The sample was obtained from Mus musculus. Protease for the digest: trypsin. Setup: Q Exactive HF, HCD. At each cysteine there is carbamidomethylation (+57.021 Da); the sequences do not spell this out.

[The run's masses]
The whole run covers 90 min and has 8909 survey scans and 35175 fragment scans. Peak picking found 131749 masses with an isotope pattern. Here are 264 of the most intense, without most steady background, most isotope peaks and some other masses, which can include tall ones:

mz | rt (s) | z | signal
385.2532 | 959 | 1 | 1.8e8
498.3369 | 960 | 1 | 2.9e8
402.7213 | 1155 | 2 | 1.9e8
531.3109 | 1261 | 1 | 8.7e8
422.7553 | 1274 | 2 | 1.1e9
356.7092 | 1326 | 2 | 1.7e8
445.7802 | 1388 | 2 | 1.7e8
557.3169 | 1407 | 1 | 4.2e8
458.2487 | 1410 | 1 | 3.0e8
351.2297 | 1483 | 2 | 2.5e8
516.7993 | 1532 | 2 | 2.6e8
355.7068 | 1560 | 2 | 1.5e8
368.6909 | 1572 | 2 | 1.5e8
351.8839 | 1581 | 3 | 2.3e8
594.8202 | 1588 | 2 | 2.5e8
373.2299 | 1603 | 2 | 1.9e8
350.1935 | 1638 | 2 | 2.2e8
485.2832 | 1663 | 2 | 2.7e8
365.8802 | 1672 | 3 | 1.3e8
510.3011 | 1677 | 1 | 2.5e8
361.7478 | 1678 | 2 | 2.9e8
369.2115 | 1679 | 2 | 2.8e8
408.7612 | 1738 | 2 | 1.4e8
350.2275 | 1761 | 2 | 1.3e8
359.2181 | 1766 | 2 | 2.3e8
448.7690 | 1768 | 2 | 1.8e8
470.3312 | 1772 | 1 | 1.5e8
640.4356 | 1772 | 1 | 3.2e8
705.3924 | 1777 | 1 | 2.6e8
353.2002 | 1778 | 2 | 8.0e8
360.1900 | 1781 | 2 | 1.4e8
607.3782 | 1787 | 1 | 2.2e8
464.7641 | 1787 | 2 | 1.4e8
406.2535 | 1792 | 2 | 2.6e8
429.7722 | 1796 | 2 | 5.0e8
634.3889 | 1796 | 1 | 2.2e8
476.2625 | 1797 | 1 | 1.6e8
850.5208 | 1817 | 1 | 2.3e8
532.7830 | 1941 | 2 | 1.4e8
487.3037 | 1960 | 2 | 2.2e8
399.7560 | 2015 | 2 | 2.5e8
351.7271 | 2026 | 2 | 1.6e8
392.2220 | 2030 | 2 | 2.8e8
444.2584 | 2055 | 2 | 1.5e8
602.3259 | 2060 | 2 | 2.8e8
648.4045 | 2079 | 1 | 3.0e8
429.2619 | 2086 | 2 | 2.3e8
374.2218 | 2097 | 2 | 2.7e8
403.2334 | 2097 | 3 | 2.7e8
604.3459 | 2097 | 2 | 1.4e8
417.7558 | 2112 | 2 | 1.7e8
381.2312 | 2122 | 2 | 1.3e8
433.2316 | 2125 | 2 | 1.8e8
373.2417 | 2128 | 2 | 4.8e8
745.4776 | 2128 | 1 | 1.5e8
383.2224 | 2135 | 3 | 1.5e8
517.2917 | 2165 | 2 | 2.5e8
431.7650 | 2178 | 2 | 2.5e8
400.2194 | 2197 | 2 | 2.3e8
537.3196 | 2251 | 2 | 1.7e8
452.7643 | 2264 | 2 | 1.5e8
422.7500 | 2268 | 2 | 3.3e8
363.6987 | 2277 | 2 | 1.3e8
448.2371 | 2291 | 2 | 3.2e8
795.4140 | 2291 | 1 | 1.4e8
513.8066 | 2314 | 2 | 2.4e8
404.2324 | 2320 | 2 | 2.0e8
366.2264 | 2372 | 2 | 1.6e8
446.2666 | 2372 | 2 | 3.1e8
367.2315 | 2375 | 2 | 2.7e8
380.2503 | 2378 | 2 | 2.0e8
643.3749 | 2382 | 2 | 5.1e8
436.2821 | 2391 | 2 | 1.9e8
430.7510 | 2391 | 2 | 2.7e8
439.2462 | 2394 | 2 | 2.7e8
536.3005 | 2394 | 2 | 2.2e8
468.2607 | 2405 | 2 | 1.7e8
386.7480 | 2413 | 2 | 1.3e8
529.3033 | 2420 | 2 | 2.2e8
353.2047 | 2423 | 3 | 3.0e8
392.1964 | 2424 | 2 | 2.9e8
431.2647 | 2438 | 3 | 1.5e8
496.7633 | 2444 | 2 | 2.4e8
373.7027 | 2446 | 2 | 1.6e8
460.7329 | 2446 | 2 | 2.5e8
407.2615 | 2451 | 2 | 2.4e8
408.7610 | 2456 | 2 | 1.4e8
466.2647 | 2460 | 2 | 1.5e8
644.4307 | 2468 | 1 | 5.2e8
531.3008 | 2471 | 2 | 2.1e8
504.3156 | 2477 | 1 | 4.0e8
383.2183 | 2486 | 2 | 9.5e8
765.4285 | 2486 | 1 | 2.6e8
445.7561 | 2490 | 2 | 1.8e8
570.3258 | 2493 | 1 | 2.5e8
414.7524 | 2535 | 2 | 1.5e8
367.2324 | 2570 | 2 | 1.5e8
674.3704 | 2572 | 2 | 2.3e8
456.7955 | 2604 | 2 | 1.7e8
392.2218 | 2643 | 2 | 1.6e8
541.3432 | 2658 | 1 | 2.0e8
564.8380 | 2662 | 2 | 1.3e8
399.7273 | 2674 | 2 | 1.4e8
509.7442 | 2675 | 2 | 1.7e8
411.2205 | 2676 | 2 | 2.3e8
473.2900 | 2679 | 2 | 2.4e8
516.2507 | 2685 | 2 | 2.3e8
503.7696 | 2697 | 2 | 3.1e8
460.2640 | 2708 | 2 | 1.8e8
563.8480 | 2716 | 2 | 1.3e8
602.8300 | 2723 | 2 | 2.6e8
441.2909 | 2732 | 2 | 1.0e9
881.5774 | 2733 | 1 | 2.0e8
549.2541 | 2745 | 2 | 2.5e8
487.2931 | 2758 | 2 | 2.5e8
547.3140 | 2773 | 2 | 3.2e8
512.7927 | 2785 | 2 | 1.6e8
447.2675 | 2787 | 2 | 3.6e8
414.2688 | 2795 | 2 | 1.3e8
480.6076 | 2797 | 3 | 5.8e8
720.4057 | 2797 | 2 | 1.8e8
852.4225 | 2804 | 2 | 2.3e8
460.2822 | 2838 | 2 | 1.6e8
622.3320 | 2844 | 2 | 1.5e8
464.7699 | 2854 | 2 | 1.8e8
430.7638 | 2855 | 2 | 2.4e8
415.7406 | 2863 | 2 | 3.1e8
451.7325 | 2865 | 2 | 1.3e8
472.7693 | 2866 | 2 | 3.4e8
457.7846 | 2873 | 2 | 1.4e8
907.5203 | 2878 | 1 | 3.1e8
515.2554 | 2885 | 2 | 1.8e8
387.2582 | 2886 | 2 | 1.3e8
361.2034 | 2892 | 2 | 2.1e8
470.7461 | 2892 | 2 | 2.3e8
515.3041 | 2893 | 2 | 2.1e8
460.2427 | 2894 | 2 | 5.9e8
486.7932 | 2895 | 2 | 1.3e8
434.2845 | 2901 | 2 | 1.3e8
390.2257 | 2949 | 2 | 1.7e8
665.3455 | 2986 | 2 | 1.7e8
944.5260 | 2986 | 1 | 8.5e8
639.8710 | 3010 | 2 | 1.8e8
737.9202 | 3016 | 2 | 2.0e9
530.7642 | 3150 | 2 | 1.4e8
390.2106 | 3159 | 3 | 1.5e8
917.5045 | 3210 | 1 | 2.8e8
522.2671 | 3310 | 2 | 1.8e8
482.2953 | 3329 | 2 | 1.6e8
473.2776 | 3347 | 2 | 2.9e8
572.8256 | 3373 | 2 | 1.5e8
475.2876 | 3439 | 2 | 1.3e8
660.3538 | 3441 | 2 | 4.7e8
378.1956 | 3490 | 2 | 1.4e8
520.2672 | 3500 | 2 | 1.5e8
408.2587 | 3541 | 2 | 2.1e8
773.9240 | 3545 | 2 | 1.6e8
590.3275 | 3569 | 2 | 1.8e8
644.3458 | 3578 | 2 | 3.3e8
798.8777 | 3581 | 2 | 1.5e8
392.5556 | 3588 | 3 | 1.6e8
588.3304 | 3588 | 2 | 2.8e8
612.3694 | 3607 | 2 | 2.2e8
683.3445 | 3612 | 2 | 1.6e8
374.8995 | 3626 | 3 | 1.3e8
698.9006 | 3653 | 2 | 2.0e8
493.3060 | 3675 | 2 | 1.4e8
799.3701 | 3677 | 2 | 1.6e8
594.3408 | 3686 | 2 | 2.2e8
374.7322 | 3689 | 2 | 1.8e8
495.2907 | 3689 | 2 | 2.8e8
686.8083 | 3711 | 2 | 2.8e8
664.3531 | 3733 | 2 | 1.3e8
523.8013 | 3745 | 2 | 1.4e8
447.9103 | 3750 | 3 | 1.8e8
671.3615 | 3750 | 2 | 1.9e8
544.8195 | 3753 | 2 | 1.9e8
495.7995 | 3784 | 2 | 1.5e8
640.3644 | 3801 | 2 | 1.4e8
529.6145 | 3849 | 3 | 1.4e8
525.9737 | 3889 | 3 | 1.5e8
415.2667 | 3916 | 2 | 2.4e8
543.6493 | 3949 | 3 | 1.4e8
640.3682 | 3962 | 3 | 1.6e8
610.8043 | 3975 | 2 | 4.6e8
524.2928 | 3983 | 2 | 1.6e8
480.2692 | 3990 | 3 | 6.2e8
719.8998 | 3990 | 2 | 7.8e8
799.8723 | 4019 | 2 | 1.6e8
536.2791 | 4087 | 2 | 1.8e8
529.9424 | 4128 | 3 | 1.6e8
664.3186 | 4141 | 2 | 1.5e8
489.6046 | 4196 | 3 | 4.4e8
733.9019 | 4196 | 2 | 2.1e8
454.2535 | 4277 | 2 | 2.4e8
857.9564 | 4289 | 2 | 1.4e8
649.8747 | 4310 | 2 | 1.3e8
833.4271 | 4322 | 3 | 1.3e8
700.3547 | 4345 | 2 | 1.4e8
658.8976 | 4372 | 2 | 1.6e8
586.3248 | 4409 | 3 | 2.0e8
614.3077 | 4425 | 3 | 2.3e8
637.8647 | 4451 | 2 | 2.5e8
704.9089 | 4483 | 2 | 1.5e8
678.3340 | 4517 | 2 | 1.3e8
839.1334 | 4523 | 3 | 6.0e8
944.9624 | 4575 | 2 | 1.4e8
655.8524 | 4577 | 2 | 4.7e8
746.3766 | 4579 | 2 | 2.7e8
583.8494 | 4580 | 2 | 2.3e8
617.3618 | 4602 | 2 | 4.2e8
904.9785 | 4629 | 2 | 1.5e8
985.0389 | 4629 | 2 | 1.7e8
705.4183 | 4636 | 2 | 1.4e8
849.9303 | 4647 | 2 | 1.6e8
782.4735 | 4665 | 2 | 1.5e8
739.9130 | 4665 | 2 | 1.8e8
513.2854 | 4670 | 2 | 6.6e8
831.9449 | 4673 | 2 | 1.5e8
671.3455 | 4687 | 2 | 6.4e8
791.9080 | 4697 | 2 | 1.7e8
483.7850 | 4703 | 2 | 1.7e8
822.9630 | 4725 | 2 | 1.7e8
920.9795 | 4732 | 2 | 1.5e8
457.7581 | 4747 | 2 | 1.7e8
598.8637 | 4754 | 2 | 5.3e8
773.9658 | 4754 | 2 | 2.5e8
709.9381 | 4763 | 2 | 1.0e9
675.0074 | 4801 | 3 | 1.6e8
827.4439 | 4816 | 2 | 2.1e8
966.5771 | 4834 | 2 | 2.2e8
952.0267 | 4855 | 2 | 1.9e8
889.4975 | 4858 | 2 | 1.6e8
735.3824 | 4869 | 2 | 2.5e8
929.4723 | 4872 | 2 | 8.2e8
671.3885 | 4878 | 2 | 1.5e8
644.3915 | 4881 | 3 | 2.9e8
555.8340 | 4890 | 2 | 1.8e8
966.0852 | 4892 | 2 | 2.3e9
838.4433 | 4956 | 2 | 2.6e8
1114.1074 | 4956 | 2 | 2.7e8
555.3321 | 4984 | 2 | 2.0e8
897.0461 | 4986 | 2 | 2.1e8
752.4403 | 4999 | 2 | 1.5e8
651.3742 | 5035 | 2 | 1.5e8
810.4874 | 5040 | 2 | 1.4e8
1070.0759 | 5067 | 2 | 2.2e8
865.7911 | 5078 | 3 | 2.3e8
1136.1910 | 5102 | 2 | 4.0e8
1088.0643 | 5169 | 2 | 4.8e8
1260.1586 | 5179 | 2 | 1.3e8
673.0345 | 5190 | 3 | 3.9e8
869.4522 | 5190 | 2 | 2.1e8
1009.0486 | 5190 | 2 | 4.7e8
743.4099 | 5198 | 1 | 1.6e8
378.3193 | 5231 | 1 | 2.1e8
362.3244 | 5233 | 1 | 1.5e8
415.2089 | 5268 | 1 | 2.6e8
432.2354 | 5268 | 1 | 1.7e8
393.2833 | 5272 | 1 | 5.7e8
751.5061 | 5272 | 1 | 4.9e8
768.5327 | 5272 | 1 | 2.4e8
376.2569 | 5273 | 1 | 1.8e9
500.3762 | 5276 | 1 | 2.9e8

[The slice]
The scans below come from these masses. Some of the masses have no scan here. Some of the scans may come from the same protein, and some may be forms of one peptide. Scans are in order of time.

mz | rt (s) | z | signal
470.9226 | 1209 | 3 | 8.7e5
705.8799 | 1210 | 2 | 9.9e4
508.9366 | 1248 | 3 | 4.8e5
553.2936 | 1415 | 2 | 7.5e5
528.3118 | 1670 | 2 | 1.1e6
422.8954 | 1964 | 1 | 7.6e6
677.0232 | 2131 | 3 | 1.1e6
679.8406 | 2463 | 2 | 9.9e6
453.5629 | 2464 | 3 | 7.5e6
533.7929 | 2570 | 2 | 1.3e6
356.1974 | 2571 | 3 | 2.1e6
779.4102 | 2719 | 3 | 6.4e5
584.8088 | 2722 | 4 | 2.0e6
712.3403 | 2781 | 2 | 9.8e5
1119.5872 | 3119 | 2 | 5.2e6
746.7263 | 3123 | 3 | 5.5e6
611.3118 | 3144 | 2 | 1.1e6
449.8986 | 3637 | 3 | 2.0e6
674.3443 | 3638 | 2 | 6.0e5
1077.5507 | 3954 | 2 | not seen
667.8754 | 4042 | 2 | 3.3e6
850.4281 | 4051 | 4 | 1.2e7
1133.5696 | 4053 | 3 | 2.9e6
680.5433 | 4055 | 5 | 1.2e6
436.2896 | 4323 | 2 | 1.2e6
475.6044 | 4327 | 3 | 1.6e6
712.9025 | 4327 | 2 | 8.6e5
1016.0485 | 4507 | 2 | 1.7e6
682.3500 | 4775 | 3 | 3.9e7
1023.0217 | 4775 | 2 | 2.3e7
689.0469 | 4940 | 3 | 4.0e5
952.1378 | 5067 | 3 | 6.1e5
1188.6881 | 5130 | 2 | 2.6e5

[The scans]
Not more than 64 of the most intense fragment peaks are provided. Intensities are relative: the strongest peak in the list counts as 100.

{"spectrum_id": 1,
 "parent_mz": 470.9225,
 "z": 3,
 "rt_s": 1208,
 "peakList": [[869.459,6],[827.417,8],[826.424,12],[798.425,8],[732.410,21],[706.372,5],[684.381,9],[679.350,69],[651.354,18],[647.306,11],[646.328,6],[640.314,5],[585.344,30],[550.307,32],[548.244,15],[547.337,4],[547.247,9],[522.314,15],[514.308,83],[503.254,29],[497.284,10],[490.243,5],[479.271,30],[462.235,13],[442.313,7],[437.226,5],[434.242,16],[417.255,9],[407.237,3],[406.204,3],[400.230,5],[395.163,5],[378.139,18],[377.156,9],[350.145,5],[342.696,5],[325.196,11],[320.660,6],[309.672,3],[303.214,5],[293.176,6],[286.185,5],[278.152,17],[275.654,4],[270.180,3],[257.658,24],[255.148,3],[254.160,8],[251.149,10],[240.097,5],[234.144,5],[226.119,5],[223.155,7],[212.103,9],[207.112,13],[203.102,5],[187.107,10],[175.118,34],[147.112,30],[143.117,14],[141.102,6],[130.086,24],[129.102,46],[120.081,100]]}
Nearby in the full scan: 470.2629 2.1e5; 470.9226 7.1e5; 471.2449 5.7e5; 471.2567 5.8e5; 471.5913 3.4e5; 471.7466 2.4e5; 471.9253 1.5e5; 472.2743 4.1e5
Peak labels: imm(F) = 120.081 | y4 = 514.308 | b7 = 679.350 | y1 = 175.118 | b6 = 550.307 | b5 = 479.271 | y5 = 585.344 | y4++ = 257.658 | y6 = 732.410 | a7 = 651.354 | a6 = 522.314 | b8 = 826.424 | b3 = 325.196 | y4-NH3 = 497.284 | y3 = 417.255 | internal-PN = 212.103 | a8 = 798.425 | b2 = 254.160 | y5++ = 293.176 | y3-NH3 = 400.230 | internal-APG = 226.119 | y2-NH3 = 286.185 | y2 = 303.214 | b6++ = 275.654
Peptide: RPAPGAEFAPNKR
Probability: 99%
Protein: Non-POU domain-containing octamer-binding protein (Nono, Q99K48)

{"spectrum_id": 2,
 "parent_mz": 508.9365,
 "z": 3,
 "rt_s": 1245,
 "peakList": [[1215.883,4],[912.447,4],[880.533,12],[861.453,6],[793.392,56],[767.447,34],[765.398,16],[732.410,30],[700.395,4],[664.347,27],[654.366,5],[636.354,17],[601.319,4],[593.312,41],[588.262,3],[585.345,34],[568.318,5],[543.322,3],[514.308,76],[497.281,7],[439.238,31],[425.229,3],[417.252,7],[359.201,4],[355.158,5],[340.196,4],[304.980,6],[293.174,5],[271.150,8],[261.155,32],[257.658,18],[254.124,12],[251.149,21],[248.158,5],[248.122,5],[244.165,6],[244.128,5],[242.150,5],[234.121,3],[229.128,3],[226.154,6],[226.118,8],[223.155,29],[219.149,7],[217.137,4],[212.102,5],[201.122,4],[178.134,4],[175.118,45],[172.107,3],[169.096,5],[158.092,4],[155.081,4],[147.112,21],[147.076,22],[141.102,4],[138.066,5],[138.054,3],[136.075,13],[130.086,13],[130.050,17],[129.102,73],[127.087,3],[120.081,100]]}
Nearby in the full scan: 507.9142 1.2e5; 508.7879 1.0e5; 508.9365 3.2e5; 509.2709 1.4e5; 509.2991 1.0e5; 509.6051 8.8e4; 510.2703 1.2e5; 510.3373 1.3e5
Against scan 1, the neutral mass is about 114.04 Da heavier. Shared peaks include scan 1's y1, y3, y4, y4++, y5, y5++ and y6. Moved by the same mass: that scan's b3 to 439.238 (b4 here), b5 to 593.312 (b6 here), b6 to 664.347 (b7 here), b7 to 793.392 (b8 here).
Peak labels: imm(F) = 120.081 | y4 = 514.308 | b8 = 793.392 | y1 = 175.118 | b6 = 593.312 | y5 = 585.345 | b4 = 439.238 | y6 = 732.410 | b7 = 664.347 | y4++ = 257.658 | a7 = 636.354 | a8 = 765.398 | b2-NH3 = 254.124 | internal-APG = 226.118 | b2 = 271.150 | y4-NH3 = 497.281 | y3 = 417.252 | y7 = 861.453 | internal-PA = 169.096 | internal-PN = 212.102 | y5++ = 293.174 | y5-NH3 = 568.318 | internal-PGAE = 355.158 | internal-PNK = 340.196 | internal-PA-CO = 141.102 | internal-PG = 155.081 | y1-NH3 = 158.092 | internal-PG-CO = 127.087
Peptide: NRPAPGAEFAPNKR
Probability: 99%
Protein: Non-POU domain-containing octamer-binding protein (Nono, Q99K48)

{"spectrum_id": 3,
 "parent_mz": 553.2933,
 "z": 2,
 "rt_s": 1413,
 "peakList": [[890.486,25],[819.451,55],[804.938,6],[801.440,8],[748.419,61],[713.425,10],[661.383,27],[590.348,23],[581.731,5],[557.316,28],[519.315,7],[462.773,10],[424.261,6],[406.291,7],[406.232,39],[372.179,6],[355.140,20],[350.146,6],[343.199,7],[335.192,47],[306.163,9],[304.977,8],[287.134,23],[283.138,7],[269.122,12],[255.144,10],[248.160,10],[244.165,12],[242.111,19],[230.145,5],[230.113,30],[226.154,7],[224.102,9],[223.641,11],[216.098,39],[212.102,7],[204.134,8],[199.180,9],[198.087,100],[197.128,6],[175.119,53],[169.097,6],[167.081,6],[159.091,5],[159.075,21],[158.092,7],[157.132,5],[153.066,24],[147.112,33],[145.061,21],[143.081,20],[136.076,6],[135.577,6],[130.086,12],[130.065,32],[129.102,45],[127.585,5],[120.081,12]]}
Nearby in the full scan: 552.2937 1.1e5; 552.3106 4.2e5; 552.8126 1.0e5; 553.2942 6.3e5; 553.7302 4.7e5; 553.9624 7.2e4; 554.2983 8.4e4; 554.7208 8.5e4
Peak labels: b3-H2O = 198.087 | y8 = 748.419 | y9 = 819.451 | y3 = 335.192 | y1-H2O = 129.102 | b3 = 216.098 | y4 = 406.232 | y1 = 147.112 | internal-SAA = 230.113 | y7 = 661.383 | y10 = 890.486 | b4 = 287.134 | y6 = 590.348 | internal-SA = 159.075 | b2 = 145.061 | internal-AA = 143.081 | b4-H2O = 269.122 | y1-NH3 = 130.086 | y2 = 248.160 | y9-H2O = 801.440 | internal-SAAL = 343.199 | y5 = 519.315 | internal-SAA-H2O = 212.102
Peptide: GSAAASAALASTK
Probability: 99%
Protein: Synergin gamma (Synrg, Q5SV85)

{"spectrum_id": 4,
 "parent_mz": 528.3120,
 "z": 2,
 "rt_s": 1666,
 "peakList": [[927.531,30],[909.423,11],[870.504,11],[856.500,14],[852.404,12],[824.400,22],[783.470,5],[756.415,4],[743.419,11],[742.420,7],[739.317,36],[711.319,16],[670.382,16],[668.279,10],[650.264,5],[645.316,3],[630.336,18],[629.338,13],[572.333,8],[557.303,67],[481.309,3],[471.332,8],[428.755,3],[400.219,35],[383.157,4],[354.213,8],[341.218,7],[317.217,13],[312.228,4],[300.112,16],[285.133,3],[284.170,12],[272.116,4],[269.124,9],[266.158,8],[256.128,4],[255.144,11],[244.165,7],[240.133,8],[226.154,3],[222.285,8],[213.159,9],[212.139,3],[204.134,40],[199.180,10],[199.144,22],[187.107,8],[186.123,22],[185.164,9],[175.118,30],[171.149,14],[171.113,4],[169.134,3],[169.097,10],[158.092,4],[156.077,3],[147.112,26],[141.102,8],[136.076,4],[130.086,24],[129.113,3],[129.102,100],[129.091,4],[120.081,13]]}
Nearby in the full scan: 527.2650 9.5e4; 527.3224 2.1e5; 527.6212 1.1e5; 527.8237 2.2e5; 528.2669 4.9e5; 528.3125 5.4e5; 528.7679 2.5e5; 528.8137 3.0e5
Peak labels: y5 = 557.303 | y9 = 927.531 | y1 = 175.118 | b2 = 186.123 | y6 = 670.382 | b3-H2O = 255.144 | y8 = 870.504 | b2-NH3 = 169.097 | y7 = 783.470 | y1-NH3 = 158.092 | b3-NH3 = 256.128 | imm(R) = 129.113 | b5-H2O = 481.309
Peptide: KGSLLPTSPR
Probability: 99%
Protein: Bromodomain-containing protein 8 (Brd8, Q8R3B7)

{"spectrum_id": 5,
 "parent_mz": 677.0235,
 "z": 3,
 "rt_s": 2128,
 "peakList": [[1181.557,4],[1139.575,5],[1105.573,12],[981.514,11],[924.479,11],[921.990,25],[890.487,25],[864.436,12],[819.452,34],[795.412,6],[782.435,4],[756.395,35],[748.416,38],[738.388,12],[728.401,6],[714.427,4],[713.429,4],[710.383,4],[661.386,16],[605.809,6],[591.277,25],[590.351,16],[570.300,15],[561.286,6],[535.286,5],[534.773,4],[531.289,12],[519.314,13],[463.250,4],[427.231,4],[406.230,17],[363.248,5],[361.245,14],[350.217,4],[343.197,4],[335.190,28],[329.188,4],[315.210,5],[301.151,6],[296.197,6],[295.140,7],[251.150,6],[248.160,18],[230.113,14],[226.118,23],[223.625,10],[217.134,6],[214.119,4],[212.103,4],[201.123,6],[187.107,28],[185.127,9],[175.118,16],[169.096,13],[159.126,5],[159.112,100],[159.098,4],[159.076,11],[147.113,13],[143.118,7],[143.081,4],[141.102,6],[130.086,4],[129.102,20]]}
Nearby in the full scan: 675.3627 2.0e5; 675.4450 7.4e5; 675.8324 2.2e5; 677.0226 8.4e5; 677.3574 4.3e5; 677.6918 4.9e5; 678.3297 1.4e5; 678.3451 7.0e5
Against scan 3, this peptide measures about 923.48 Da heavier. Shared peaks include scan 3's y3, y4, y5, y6, y7, y8, y9 and y10. Shifted by that mass: that scan's b3 to 1139.575 (b12 here).
Peak labels: a2 = 159.112 | y8 = 748.416 | b7 = 756.395 | y9 = 819.452 | y3 = 335.190 | b2 = 187.107 | y10 = 890.487 | y20++ = 921.990 | internal-PQ = 226.118 | y1-H2O = 129.102 | y2 = 248.160 | y4 = 406.230 | y7 = 661.386 | y6 = 590.351 | b12++ = 570.300 | internal-SAA = 230.113 | y5 = 519.314 | y1 = 147.113 | b2-H2O = 169.096 | b5 = 531.289 | y13 = 1105.573 | b7-H2O = 738.388 | b9 = 924.479 | internal-SA = 159.076 | b10 = 981.514 | internal-AL = 185.127 | b12-H2O++ = 561.286 | a7 = 728.401 | internal-SAAA = 301.151 | b13++ = 605.809 | b12 = 1139.575 | internal-AA = 143.081 | internal-SAAL = 343.197 | b11++ = 534.773 | y1-NH3 = 130.086 | internal-SAA-H2O = 212.103 | internal-AAA = 214.119 | b8++ = 427.231 | y3-H2O++ = 159.098
Peptide: SVSTRPQPAGSAAASAALASTK
Probability: 99%
Protein: Synergin gamma (Synrg, Q5SV85)

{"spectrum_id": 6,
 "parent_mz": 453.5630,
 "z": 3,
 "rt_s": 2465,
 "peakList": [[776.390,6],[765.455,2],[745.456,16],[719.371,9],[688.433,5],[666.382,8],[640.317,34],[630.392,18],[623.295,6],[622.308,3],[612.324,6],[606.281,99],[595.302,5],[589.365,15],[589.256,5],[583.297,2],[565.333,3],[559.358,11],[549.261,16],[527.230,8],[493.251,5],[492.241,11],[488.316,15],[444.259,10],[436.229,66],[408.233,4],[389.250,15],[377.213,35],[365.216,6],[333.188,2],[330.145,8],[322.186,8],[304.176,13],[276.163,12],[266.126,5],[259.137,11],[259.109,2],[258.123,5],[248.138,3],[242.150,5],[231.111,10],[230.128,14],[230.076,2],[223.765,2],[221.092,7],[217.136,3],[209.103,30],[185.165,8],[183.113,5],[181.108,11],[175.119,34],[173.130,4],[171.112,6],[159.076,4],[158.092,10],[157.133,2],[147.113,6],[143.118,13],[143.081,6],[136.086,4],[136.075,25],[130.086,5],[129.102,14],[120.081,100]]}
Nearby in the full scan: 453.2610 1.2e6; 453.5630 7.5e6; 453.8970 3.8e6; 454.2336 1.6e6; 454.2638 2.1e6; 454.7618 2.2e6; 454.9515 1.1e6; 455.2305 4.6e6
Peak labels: imm(F) = 120.081 | y6 = 606.281 | b4 = 436.229 | y3 = 377.213 | y1 = 175.119 | b6 = 640.317 | b2 = 209.103 | y5 = 549.261 | internal-GI-CO = 143.118 | b3-H2O = 304.176 | y2 = 276.163 | a2 = 181.108 | y2-NH3 = 259.137 | y4 = 492.241 | y1-NH3 = 158.092 | y7 = 719.371 | b3 = 322.186 | b6-NH3 = 623.295 | internal-GI = 171.112 | y8 = 776.390 | a6 = 612.324 | y6-NH3 = 589.256 | y5-H2O++ = 266.126 | a4 = 408.233 | b6-H2O = 622.308 | internal-GGD = 230.076 | b5 = 583.297
Peptide: HALNFGIGGDTTR
Probability: 99%
Protein: Platelet-activating factor acetylhydrolase IB subunit alpha2 (Pafah1b2, Q61206)

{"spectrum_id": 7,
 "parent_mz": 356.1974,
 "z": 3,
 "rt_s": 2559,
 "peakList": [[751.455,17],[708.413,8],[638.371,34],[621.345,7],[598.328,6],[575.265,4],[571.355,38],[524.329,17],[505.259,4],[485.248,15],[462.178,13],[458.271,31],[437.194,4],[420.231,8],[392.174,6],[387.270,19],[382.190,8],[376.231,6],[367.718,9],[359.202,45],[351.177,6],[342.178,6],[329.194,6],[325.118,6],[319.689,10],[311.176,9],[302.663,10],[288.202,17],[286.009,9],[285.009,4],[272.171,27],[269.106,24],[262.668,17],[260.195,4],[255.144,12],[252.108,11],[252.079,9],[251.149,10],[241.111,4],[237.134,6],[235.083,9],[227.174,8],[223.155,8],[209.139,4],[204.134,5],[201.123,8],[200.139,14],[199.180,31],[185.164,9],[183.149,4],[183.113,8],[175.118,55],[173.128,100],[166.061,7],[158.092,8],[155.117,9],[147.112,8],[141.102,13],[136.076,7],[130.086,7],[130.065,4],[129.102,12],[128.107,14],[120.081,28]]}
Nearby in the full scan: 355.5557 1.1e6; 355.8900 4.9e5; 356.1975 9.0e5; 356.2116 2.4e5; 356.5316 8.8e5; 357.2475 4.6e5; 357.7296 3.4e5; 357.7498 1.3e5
Peak labels: y1 = 175.118 | y3 = 359.202 | y5 = 571.355 | y4 = 458.271 | y2 = 272.171 | a2 = 200.139 | y2-NH3 = 255.144 | y1-NH3 = 158.092 | y7++ = 420.231 | internal-LMH = 382.190 | y6 = 708.413 | y3-NH3 = 342.178
Peptide: NLMHLVSPR
Probability: 99%
Protein: Beclin 1-associated autophagy-related key regulator (Atg14, Q8CDJ3)
Probable co-eluting peptide: SIILNHVIR (3+, m/z 355.56): b2 = 201.123 | y2 = 288.202 | y3 = 387.270 | y4 = 524.329 | y5 = 638.371 | y6 = 751.455

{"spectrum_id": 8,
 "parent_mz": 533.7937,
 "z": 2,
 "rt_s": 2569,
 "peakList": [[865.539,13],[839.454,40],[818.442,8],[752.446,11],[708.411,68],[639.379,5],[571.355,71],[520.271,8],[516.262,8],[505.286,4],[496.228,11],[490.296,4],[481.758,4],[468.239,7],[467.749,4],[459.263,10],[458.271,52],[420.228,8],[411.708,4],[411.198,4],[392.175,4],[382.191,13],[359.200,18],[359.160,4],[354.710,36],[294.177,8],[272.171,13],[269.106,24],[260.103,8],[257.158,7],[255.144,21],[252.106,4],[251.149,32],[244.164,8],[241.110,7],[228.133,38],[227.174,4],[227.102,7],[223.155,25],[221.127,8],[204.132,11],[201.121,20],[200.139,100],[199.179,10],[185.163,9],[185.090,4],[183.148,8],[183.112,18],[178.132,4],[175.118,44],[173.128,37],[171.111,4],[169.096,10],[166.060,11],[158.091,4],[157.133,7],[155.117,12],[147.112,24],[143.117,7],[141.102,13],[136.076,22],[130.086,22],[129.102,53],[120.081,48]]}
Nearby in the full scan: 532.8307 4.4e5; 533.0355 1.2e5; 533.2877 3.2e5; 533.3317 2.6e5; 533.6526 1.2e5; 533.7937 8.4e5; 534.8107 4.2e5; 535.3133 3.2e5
The same neutral mass as scan 7, in a different charge state and at about the same time. Shared peaks include scan 7's y1, y2, y3, y4, y5, y6 and y7++.
Peak labels: a2 = 200.139 | y5 = 571.355 | y6 = 708.411 | y4 = 458.271 | y1 = 175.118 | y7 = 839.454 | b2 = 228.133 | y6++ = 354.710 | internal-HL = 251.149 | internal-HL-CO = 223.155 | internal-MH = 269.106 | y2-NH3 = 255.144 | y3 = 359.200 | internal-LMH = 382.191 | y2 = 272.171 | b4 = 496.228 | y7++ = 420.228 | y4-NH3++ = 221.127 | internal-MH-CO = 241.110 | a4 = 468.239 | y1-NH3 = 158.091 | internal-SP = 185.090
Peptide: NLMHLVSPR
Probability: 99%
Protein: Beclin 1-associated autophagy-related key regulator (Atg14, Q8CDJ3)

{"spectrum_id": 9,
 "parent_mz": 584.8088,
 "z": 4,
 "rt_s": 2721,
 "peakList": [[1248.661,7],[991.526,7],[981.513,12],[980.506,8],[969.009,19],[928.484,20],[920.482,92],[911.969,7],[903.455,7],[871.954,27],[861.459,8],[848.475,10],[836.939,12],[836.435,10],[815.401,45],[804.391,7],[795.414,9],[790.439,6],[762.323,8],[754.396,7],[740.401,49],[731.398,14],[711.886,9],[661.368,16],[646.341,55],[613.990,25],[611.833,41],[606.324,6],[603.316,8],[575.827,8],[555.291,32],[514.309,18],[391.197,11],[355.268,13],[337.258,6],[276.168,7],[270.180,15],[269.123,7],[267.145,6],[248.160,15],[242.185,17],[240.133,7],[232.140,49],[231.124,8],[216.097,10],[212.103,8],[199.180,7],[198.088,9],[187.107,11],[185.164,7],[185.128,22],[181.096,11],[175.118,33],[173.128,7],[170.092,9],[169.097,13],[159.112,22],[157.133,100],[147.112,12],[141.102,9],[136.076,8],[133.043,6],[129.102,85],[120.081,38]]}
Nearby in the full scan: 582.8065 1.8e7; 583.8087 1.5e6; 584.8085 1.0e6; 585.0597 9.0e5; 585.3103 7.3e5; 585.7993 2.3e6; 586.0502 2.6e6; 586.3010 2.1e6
Relative to scan 2, this peptide measures about 811.42 Da heavier. The peaks in common include scan 2's y1, y4 and y7.
Peak labels: a2 = 157.133 | y17++ = 920.482 | y18+++ = 646.341 | imm(F) = 120.081 | y1 = 175.118 | y16++ = 871.954 | y17+++ = 613.990 | b2 = 185.128 | y18++ = 969.009 | y4 = 514.309 | y15++ M+1 = 836.939 | y15++ = 836.435 | internal-GGT = 216.097 | internal-GGT-H2O = 198.088 | y7 = 861.459 | y14-NH3++ = 754.396 | b19-NH3++ = 903.455 | b19++ = 911.969
Peptide: AIGGTPPAFNRPAPGAEFAPNKR
Probability: 90%
Protein: Non-POU domain-containing octamer-binding protein (Nono, Q99K48)

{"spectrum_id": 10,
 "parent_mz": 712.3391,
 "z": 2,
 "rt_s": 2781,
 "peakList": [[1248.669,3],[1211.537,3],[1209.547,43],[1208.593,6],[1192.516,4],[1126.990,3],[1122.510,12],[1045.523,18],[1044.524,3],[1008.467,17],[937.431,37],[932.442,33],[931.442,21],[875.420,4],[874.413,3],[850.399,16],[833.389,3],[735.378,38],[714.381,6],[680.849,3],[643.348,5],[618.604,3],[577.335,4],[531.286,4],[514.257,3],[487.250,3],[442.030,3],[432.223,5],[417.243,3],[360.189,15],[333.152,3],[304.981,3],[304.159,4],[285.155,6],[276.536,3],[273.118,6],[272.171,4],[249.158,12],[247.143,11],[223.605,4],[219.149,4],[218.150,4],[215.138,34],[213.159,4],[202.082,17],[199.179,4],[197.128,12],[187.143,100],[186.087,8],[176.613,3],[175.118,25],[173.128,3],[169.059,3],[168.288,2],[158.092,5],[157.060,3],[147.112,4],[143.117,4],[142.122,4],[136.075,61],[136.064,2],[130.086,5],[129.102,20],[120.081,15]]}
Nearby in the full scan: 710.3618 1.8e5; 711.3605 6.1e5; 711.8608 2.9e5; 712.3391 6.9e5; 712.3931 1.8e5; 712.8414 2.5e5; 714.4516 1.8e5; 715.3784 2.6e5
Peak labels: a2 = 187.143 | y11 = 1209.547 | y6 = 735.378 | y8 = 937.431 | b2 = 215.138 | y1 = 175.118 | internal-SN = 202.082 | y9 = 1008.467 | y7 = 850.399 | imm(F) = 120.081 | y10 = 1122.510 | b2-H2O = 197.128 | internal-NA = 186.087 | internal-SNA = 273.118 | internal-GFNL = 432.223 | y1-NH3 = 158.092 | y4 = 531.286 | y2 = 304.159 | y11-NH3 = 1192.516 | y3 = 417.243 | b5 = 487.250 | y4-NH3 = 514.257
Peptide: TLSNASDGFNLER
Probability: 99%
Protein: Endoribonuclease Dicer (Dicer1, Q8R418)

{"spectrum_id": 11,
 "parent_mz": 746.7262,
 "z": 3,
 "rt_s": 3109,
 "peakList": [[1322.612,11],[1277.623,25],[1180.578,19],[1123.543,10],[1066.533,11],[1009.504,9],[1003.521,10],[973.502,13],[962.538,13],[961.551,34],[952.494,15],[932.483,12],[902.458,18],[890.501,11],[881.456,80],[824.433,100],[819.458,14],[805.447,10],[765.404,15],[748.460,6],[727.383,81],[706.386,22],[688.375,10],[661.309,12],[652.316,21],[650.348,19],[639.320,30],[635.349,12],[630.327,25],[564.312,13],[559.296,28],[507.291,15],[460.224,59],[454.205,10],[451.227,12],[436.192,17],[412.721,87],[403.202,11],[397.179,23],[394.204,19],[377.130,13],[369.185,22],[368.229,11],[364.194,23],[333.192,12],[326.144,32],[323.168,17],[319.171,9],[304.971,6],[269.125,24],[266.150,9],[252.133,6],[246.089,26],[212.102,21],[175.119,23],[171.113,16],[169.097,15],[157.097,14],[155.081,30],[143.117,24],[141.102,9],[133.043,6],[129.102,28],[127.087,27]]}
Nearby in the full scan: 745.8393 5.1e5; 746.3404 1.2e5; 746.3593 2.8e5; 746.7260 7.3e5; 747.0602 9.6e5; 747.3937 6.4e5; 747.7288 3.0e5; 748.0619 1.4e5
Peak labels: y10 = 824.433 | y10++ = 412.721 | y9 = 727.383 | y11 = 881.456 | y6 = 460.224 | b12 = 961.551 | internal-PGGGG = 326.144 | internal-GP = 155.081 | y17++ = 639.320 | y7 = 559.296 | a2 = 129.102 | internal-GP-CO = 127.087 | y17 = 1277.623 | y8 = 630.327 | internal-PGGG = 269.125 | internal-AV-CO = 143.117 | y9++ = 364.194 | y1 = 175.119 | internal-PGGGGA = 397.179 | b9 = 706.386 | internal-GPG = 212.102 | internal-PGPAA = 394.204 | y16 = 1180.578 | internal-PGPA = 323.168 | internal-AV = 171.113 | internal-PGPAAI = 507.291 | internal-PA = 169.097 | y12 = 952.494 | b10 = 819.458 | b2 = 157.097 | b7 = 564.312 | b8 = 635.349 | b11 = 890.501 | y14 = 1066.533 | y5 = 403.202 | y15 = 1123.543 | b9-H2O = 688.375 | internal-PA-CO = 141.102 | y13 = 1009.504 | internal-PPA = 266.150 | internal-PGP = 252.133
Peptide: GVVGPGPAAIAAPGGGGAGPPAVGGGGGR
Probability: 99%
Protein: Oxysterol-binding protein 1 (Osbp, Q3B7Z2)

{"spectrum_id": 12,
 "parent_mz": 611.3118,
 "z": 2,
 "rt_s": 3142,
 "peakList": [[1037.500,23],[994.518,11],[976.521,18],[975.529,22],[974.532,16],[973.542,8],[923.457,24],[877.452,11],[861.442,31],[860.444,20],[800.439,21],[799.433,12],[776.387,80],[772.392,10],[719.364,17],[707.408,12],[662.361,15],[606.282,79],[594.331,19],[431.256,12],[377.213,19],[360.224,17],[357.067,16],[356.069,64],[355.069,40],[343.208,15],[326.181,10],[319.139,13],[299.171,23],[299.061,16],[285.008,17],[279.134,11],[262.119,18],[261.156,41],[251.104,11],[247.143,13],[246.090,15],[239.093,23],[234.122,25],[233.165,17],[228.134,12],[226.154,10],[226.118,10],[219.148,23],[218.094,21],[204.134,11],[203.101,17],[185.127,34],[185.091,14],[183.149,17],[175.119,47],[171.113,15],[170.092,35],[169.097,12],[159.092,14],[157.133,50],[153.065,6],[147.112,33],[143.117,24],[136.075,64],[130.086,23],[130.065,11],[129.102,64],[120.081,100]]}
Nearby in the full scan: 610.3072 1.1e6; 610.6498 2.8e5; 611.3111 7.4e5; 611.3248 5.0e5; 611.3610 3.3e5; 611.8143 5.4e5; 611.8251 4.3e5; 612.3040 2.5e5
Against scan 6, the neutral mass is about 137.06 Da lighter. Recurring here: that scan's y1, y3, y6, y7 and y8. Shifted by that mass: scan 6's b3 to 185.127 (b2 here), b4 to 299.171 (b3 here).
Peak labels: imm(F) = 120.081 | y8 = 776.387 | y6 = 606.282 | a2 = 157.133 | y1 = 175.119 | b2 = 185.127 | y9 = 923.457 | y10 = 1037.500 | b3 = 299.171 | y3 = 377.213 | y7 = 719.364 | internal-NFG = 319.139 | internal-GIG = 228.134
Peptide: ALNFGIGGDTTR
Probability: 99%
Protein: Platelet-activating factor acetylhydrolase IB subunit alpha2 (Pafah1b2, Q61206)

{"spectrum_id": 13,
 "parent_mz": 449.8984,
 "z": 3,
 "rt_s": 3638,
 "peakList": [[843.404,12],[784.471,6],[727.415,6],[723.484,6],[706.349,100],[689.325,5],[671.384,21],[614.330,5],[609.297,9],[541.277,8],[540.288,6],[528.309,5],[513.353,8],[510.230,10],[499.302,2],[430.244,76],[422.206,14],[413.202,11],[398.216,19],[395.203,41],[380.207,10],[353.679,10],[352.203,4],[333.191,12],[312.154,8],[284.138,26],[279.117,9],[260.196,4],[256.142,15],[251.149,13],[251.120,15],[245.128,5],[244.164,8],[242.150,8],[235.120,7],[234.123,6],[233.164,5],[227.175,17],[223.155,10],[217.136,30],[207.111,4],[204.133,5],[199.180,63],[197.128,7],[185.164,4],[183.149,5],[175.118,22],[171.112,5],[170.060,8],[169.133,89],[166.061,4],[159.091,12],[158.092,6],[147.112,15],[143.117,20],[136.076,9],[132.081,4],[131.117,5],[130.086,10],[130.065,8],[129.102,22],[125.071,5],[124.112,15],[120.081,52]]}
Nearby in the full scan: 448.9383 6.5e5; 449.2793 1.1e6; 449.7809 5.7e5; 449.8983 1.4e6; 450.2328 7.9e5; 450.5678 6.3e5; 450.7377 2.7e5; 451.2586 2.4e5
Peak labels: y6 = 706.349 | imm(F) = 120.081 | y3 = 395.203 | a2 = 217.136 | y1 = 175.118 | internal-FLH = 398.216 | y7++ = 422.206 | y7 = 843.404 | y7-H2O++ = 413.202 | y6++ = 353.679 | y4 = 510.230 | y5 = 609.297 | imm(Y) = 136.076 | internal-PVD = 312.154 | y1-NH3 = 158.092 | y6-NH3 = 689.325 | b2 = 245.128
Peptide: LMFLHPVDYGR
Probability: 99%
Protein: Nonsense-mediated mRNA decay factor SMG5 (Smg5, Q6ZPY2)

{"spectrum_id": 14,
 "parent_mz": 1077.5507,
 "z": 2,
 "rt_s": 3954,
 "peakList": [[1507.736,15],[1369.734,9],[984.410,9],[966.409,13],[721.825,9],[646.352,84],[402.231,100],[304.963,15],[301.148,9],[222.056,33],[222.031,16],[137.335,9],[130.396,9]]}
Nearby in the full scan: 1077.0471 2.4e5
Peak labels: y4 = 402.231 | y6 = 646.352 | b15 = 1507.736 | b10-H2O = 966.409 | b10 = 984.410
Peptide: TSNSQHGNSAPSLLIPFPGTK via the M+1 peak
Probability: 60%
Protein: Synergin gamma (Synrg, Q5SV85), if the peptide is right

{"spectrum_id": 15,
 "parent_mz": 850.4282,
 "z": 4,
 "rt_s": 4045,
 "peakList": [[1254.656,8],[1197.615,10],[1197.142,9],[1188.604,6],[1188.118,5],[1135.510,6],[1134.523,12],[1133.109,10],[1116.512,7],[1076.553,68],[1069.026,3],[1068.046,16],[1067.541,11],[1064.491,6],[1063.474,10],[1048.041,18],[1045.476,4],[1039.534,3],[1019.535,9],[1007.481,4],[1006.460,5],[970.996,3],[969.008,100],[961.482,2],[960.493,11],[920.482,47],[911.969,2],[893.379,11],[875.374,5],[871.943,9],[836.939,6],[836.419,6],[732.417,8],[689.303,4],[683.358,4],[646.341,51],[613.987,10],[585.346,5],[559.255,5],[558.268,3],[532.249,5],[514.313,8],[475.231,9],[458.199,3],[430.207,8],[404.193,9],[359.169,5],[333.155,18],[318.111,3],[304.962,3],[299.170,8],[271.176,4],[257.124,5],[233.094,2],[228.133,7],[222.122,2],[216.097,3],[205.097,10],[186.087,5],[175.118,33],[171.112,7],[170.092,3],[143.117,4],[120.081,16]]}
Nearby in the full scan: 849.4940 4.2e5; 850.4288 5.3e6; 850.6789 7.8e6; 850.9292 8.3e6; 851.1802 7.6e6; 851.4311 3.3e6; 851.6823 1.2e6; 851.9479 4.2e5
Against scan 9, the neutral mass is about 1062.48 Da heavier. Shared peaks include scan 9's y1, y4, y17++, y17+++, y18++ and y18+++.
Peak labels: y18++ = 969.008 | y21++ = 1076.553 | y18+++ = 646.341 | y17++ = 920.482 | y1 = 175.118 | y20++ = 1048.041 | b3 = 333.155 | y21-NH3++ = 1068.046 | imm(F) = 120.081 | b12 = 1134.523 | y18-NH3++ = 960.493 | b9 = 893.379 | y21-H2O++ = 1067.541 | b2 = 205.097 | y17+++ = 613.987 | b11 = 1063.474 | y22++ = 1133.109 | b4 = 404.193 | y19++ = 1019.535 | b5 = 475.231 | y6 = 732.417 | y4 = 514.313 | y12 = 1254.656 | internal-PAFN = 430.207 | internal-GIGA = 299.170 | internal-GI = 171.112 | b12-H2O = 1116.512 | internal-GIG = 228.133 | y24-NH3++ = 1188.604 | b6-NH3 = 559.255 | y24-H2O++ = 1188.118 | b10 = 1006.460 | internal-GQ = 186.087 | b9-H2O = 875.374 | internal-GQA = 257.124 | y5 = 585.346 | b7-H2O = 689.303 | b11-H2O = 1045.476 | internal-PPAFNR = 683.358 | internal-GI-CO = 143.117 | y20-NH3++ = 1039.534 | internal-MEG = 318.111 | internal-GGT = 216.097 | b6-H2O = 558.268 | b5-NH3 = 458.199 | y17-NH3++ = 911.969 | internal-TM = 233.094
Peptide: FGQAATMEGIGAIGGTPPAFNRPAPGAEFAPNKR
Probability: 99%
Protein: Non-POU domain-containing octamer-binding protein (Nono, Q99K48)

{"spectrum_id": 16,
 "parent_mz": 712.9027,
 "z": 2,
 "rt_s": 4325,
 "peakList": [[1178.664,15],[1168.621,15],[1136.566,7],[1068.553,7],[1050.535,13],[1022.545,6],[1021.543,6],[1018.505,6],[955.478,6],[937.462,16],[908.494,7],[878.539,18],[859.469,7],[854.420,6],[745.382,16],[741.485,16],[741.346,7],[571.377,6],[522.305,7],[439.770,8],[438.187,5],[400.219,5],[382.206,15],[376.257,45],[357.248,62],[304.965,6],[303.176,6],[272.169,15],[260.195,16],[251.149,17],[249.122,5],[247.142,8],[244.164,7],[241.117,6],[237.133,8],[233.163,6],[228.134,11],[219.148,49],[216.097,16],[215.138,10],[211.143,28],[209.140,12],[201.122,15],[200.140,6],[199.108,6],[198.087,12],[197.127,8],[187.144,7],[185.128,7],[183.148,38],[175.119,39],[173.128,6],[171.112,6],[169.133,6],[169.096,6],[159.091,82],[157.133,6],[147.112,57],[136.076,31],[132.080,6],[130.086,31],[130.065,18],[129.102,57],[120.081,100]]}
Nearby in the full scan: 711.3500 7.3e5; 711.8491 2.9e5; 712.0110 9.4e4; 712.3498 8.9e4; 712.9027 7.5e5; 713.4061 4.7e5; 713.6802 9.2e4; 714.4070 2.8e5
Peak labels: imm(F) = 120.081 | imm(W) = 159.091 | y3 = 357.248 | y1 = 147.112 | y1-H2O = 129.102 | a2 = 219.148 | internal-LP-CO = 183.148 | y1-NH3 = 130.086 | internal-LP = 211.143 | y8 = 878.539 | b8-H2O = 937.462 | y7 = 741.485 | y2 = 260.195 | y10 = 1178.664 | b9-H2O = 1050.535 | internal-IT = 215.138 | b2 = 247.142 | y8++ = 439.770 | internal-IT-H2O = 197.127 | internal-IT-CO = 187.144 | b6 = 741.346 | b9 = 1068.553 | b7 = 854.420 | internal-GI = 171.112 | y5 = 571.377 | b8 = 955.478 | internal-WNH = 438.187
Peptide: FVWNHGITLPLK
Probability: 99%
Protein: Transcription initiation factor TFIID subunit 7 (Taf7, Q9R1C0)

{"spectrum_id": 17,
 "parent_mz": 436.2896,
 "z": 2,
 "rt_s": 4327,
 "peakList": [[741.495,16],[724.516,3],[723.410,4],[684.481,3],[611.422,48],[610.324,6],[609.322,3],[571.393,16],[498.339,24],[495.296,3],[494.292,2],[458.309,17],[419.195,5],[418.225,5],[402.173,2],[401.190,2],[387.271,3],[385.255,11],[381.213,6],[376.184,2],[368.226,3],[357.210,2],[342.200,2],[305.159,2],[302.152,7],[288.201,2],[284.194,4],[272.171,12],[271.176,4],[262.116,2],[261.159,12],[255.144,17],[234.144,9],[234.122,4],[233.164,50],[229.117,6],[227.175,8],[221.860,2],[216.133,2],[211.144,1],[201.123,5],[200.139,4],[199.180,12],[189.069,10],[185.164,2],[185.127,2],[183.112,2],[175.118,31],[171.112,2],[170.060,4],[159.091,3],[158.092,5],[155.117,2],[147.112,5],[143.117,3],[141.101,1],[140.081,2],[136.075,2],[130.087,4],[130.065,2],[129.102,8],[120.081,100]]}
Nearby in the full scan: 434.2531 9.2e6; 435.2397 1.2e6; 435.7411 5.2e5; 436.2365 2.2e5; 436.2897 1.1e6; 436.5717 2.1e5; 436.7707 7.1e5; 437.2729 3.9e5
Peak labels: imm(F) = 120.081 | a2 = 233.164 | y5 = 611.422 | y1 = 175.118 | y4 = 498.339 | y2-NH3 = 255.144 | b2 = 261.159 | y2 = 272.171 | internal-II-CO = 199.180 | y3 = 385.255 | internal-II = 227.175 | y1-NH3 = 158.092 | y3-NH3 = 368.226 | internal-IP = 211.144
Peptide: FIIIIPR
Probability: 99%
Protein: Nonsense-mediated mRNA decay factor SMG5 (Smg5, Q6ZPY2)
Probable co-eluting peptide: MGLLAVLR (2+, m/z 436.77): b2 = 189.069 | y2 = 288.201 | b3 = 302.152 | y3 = 387.271 | y4 = 458.309 | y5 = 571.393 | y7 = 741.495

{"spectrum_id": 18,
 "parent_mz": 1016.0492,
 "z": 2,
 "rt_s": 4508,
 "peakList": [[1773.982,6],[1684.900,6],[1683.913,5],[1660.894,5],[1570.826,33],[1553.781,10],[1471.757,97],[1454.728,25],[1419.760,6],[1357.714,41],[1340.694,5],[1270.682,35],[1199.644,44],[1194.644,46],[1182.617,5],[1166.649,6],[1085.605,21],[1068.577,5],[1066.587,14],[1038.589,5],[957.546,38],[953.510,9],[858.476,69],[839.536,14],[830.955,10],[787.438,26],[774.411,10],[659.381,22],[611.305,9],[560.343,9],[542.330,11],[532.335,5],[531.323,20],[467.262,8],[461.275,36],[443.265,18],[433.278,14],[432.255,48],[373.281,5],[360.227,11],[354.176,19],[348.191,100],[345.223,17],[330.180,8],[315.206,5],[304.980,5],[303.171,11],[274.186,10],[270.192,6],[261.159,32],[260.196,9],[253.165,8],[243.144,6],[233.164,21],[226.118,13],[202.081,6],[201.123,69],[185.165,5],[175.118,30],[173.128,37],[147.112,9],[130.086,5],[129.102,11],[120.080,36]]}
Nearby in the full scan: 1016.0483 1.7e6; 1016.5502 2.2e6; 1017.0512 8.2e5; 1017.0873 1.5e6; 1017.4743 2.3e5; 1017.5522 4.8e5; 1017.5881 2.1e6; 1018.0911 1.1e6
Peak labels: b3 = 348.191 | y14 = 1471.757 | y8 = 858.476 | b2 = 201.123 | y4 = 432.255 | y11 = 1199.644 | y13 = 1357.714 | y9 = 957.546 | a2 = 173.128 | b4 = 461.275 | imm(F) = 120.080 | y12 = 1270.682 | y15 = 1570.826 | internal-FL = 261.159 | y1 = 175.118 | y7 = 787.438 | y14-NH3 = 1454.728 | y6 = 659.381 | internal-FL-CO = 233.164 | y10 = 1085.605 | y5 = 531.323 | b4-H2O = 443.265 | y3 = 345.223 | a4 = 433.278 | b5-H2O = 542.330 | internal-VFL = 360.227 | y2 = 274.186 | b5 = 560.343 | b3-H2O = 330.180 | internal-NS = 202.081 | y13-NH3 = 1340.694 | y16 = 1683.913 | y11-NH3 = 1182.617 | y10-NH3 = 1068.577
Peptide: TVFLVNSANQVAQQVSAVR
Probability: 99%
Protein: Endoribonuclease Dicer (Dicer1, Q8R418)

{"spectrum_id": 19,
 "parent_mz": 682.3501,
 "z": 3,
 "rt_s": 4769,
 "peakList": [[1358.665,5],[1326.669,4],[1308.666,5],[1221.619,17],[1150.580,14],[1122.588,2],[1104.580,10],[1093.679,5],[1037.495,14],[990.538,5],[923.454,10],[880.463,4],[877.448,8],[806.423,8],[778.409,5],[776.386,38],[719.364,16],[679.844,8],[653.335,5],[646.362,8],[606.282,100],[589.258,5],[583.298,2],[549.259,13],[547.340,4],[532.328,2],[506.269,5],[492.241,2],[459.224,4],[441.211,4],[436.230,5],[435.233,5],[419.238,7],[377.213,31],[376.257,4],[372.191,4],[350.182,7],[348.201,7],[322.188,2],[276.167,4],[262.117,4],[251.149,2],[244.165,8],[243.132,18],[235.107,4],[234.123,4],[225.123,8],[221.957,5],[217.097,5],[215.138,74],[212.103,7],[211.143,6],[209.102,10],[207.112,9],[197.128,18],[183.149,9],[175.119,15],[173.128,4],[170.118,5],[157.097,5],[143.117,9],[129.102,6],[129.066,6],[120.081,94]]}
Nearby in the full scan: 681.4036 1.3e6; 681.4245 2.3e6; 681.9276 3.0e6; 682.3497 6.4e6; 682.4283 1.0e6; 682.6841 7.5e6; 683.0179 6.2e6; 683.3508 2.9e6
Compared with scan 6, this peptide measures about 686.36 Da heavier. Recurring here: scan 6's y1, y2, y3, y4, y5, y6, y7 and y8. Moved by the same mass: scan 6's b4 to 1122.588 (b10 here), b6 to 1326.669 (b12 here).
Peak labels: y6 = 606.282 | imm(F) = 120.081 | a2 = 215.138 | y8 = 776.386 | y3 = 377.213 | b2 = 243.132 | y12 = 1221.619 | y7 = 719.364 | y1 = 175.119 | y11 = 1150.580 | y10 = 1037.495 | y5 = 549.259 | b10-H2O = 1104.580 | y9 = 923.454 | internal-HA = 209.102 | internal-PL-CO = 183.149 | internal-FS-CO = 207.112 | y13++ = 679.844 | b8-H2O = 877.448 | b7-H2O = 806.423 | internal-PLHALN = 646.362 | b2-H2O = 225.123 | internal-PLH = 348.201 | internal-PLHA = 419.238 | internal-PL = 211.143 | b9-H2O = 990.538 | b12-H2O = 1308.666 | y13 = 1358.665 | internal-HALN = 436.230 | internal-FS-H2O = 217.097 | internal-SPLH = 435.233 | y6-NH3 = 589.258 | y2 = 276.167 | b3-H2O = 372.191 | internal-FS = 235.107 | b12 = 1326.669 | b4-H2O = 459.224 | internal-NF-CO = 234.123 | internal-NF = 262.117 | b10 = 1122.588 | y4 = 492.241 | internal-LH = 251.149 | internal-LHA = 322.188
Peptide: ELFSPLHALNFGIGGDTTR
Probability: 99%
Protein: Platelet-activating factor acetylhydrolase IB subunit alpha2 (Pafah1b2, Q61206)

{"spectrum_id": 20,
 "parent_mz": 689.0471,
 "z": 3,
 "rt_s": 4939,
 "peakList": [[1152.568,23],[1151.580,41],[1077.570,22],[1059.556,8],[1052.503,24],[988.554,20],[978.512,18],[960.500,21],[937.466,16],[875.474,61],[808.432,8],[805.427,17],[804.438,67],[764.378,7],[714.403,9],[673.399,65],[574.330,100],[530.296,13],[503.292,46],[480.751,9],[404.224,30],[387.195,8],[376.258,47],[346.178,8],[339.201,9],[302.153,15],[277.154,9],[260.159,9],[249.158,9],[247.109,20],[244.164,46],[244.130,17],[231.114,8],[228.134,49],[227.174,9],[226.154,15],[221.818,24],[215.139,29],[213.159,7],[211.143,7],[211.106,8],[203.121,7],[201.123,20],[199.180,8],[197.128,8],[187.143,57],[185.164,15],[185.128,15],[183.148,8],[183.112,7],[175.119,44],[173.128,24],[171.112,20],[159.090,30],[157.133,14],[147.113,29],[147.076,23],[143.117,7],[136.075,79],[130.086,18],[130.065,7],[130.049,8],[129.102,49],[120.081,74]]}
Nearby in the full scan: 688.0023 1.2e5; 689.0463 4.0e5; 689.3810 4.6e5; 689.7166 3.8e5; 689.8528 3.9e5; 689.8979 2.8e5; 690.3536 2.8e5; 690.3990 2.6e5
Peak labels: y5 = 574.330 | imm(Y) = 136.075 | y7 = 804.438 | y6 = 673.399 | y8 = 875.474 | a2 = 187.143 | y4 = 503.292 | y1 = 175.119 | y3 = 404.224 | b2 = 215.139 | internal-TV-CO = 173.128 | b9 = 1077.570 | b8-H2O = 960.500 | internal-TV = 201.123 | y9 = 988.554 | internal-VA = 171.112 | b8 = 978.512 | internal-LA = 185.128 | internal-AMV = 302.153 | internal-VL-CO = 185.164 | internal-LA-CO = 157.133 | internal-LY-CO = 249.158 | internal-LY = 277.154 | b8-H2O++ = 480.751 | b6 = 714.403 | b2-H2O = 197.128 | y3-NH3 = 387.195 | internal-MV = 231.114 | internal-VA-CO = 143.117 | internal-VL = 213.159 | internal-MV-CO = 203.121 | internal-TV-H2O = 183.112
Peptide: LTKEELYTVLAMVAVTQR
Probability: 99%
Protein: Synergin gamma (Synrg, Q5SV85)

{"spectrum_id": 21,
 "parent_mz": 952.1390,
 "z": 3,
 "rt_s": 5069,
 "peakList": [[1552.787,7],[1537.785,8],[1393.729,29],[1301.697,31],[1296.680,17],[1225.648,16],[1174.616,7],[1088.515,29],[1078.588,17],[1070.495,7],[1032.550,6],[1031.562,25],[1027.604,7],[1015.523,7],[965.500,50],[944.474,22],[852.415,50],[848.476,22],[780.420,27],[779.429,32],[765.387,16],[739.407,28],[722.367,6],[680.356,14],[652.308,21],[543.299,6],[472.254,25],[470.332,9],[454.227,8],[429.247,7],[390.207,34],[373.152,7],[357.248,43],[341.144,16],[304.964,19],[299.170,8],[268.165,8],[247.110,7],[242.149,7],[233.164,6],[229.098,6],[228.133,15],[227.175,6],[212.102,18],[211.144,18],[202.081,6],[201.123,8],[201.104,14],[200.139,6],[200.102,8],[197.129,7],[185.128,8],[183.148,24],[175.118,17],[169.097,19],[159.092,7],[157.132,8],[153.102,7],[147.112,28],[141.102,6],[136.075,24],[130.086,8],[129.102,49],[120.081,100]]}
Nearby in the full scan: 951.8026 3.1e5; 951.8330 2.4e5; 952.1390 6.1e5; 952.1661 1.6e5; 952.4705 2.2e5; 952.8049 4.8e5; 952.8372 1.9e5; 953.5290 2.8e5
Peak labels: b2-H2O++ = 120.081 | y8 = 852.415 | y9 = 965.500 | y4 = 390.207 | y13 = 1393.729 | b10 = 1088.515 | y6 = 652.308 | y12 = 1296.680 | y1 = 175.118 | y10 = 1078.588 | y11 = 1225.648 | y7 = 765.387 | y15 = 1537.785 | b10-H2O = 1070.495 | internal-PMGS = 373.152 | internal-PAFL = 429.247
Peptide: KQDASEKDSVPMGSPAFLLSLFDGGTR via the M+1 peak
Probability: 90%
Protein: Bromodomain-containing protein 8 (Brd8, Q8R3B7)

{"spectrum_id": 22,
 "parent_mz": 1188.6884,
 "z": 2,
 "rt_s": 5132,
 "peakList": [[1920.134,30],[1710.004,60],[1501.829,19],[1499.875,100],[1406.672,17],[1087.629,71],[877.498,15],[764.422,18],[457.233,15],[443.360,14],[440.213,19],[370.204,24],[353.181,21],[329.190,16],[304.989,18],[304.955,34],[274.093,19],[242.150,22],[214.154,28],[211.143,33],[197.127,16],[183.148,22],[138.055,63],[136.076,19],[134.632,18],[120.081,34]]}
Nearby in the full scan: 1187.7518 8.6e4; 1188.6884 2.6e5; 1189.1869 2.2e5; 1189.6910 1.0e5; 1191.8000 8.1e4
Peak labels: b14 = 1499.875 | y11 = 1087.629 | y17 = 1710.004 | internal-PL = 211.143 | y19 = 1920.134 | a2 = 214.154 | b3 = 370.204 | b2 = 242.150 | internal-PL-CO = 183.148 | b3-NH3 = 353.181 | b4-NH3 = 440.213 | b7 = 764.422 | b8 = 877.498 | b4 = 457.233
Peptide: QLQSPLPLPTTLPLLSASIASTK
Probability: 90%
Protein: DmX-like protein 2 (Dmxl2, Q8BPN8)

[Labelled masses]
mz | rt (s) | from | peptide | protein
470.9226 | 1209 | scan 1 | RPAPGAEFAPNKR | Nono
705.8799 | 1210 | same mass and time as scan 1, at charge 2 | RPAPGAEFAPNKR | Nono
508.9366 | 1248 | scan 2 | NRPAPGAEFAPNKR | Nono
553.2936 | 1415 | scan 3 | GSAAASAALASTK | Synrg
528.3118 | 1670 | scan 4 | KGSLLPTSPR | Brd8
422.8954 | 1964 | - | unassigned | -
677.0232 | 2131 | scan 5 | SVSTRPQPAGSAAASAALASTK | Synrg
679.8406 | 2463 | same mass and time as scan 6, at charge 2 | HALNFGIGGDTTR | Pafah1b2
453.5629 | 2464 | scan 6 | HALNFGIGGDTTR | Pafah1b2
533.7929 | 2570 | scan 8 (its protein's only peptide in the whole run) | NLMHLVSPR | Atg14 (rests on one peptide)
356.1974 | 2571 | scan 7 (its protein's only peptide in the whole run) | NLMHLVSPR | Atg14 (rests on one peptide)
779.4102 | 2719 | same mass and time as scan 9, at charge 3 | AIGGTPPAFNRPAPGAEFAPNKR | Nono
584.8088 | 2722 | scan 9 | AIGGTPPAFNRPAPGAEFAPNKR | Nono
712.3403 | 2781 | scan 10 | TLSNASDGFNLER | Dicer1
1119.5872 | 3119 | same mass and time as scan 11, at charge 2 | GVVGPGPAAIAAPGGGGAGPPAVGGGGGR | Osbp
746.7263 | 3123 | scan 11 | GVVGPGPAAIAAPGGGGAGPPAVGGGGGR | Osbp
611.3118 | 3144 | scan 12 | ALNFGIGGDTTR | Pafah1b2
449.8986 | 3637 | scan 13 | LMFLHPVDYGR | Smg5
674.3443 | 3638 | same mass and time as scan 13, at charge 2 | LMFLHPVDYGR | Smg5
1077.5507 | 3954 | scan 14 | TSNSQHGNSAPSLLIPFPGTK via the M+1 peak (uncertain) | Synrg, if the peptide is right
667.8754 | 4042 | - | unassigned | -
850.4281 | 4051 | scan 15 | FGQAATMEGIGAIGGTPPAFNRPAPGAEFAPNKR | Nono
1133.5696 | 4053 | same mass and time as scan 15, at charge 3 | FGQAATMEGIGAIGGTPPAFNRPAPGAEFAPNKR | Nono
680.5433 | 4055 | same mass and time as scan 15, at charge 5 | FGQAATMEGIGAIGGTPPAFNRPAPGAEFAPNKR | Nono
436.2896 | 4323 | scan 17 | FIIIIPR | Smg5
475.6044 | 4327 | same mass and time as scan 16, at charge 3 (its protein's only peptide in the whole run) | FVWNHGITLPLK | Taf7 (rests on one peptide)
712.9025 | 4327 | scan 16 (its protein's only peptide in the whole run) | FVWNHGITLPLK | Taf7 (rests on one peptide)
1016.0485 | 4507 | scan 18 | TVFLVNSANQVAQQVSAVR | Dicer1
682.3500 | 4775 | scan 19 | ELFSPLHALNFGIGGDTTR | Pafah1b2
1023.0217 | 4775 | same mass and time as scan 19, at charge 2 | ELFSPLHALNFGIGGDTTR | Pafah1b2
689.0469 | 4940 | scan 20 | LTKEELYTVLAMVAVTQR | Synrg
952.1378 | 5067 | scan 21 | KQDASEKDSVPMGSPAFLLSLFDGGTR via the M+1 peak | Brd8
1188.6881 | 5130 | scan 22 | QLQSPLPLPTTLPLLSASIASTK | Dmxl2

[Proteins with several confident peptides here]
- Scans 1, 2, 9 and 15: 4 peptides of Non-POU domain-containing octamer-binding protein (Nono, Q99K48). These scans cover residues 437-470 of its 473 residues.
- Scans 3, 5 and 20: 3 peptides of Synergin gamma (Synrg, Q5SV85). These scans cover residues 348-365 and 636-657 of its 1306 residues. Scan 14 may belong here too.
- Scans 4 and 21: 2 peptides of Bromodomain-containing protein 8 (Brd8, Q8R3B7). These scans cover residues 277-286 and 911-937 of its 951 residues.
- Scans 6, 12 and 19: 3 peptides of Platelet-activating factor acetylhydrolase IB subunit alpha2 (Pafah1b2, Q61206). These scans cover residues 61-79 of its 229 residues.
- Scans 10 and 18: 2 peptides of Endoribonuclease Dicer (Dicer1, Q8R418). These scans cover residues 96-114 and 1302-1314 of its 1916 residues.
- Scans 13 and 17: 2 peptides of Nonsense-mediated mRNA decay factor SMG5 (Smg5, Q6ZPY2). These scans cover residues 66-76 and 881-887 of its 1017 residues.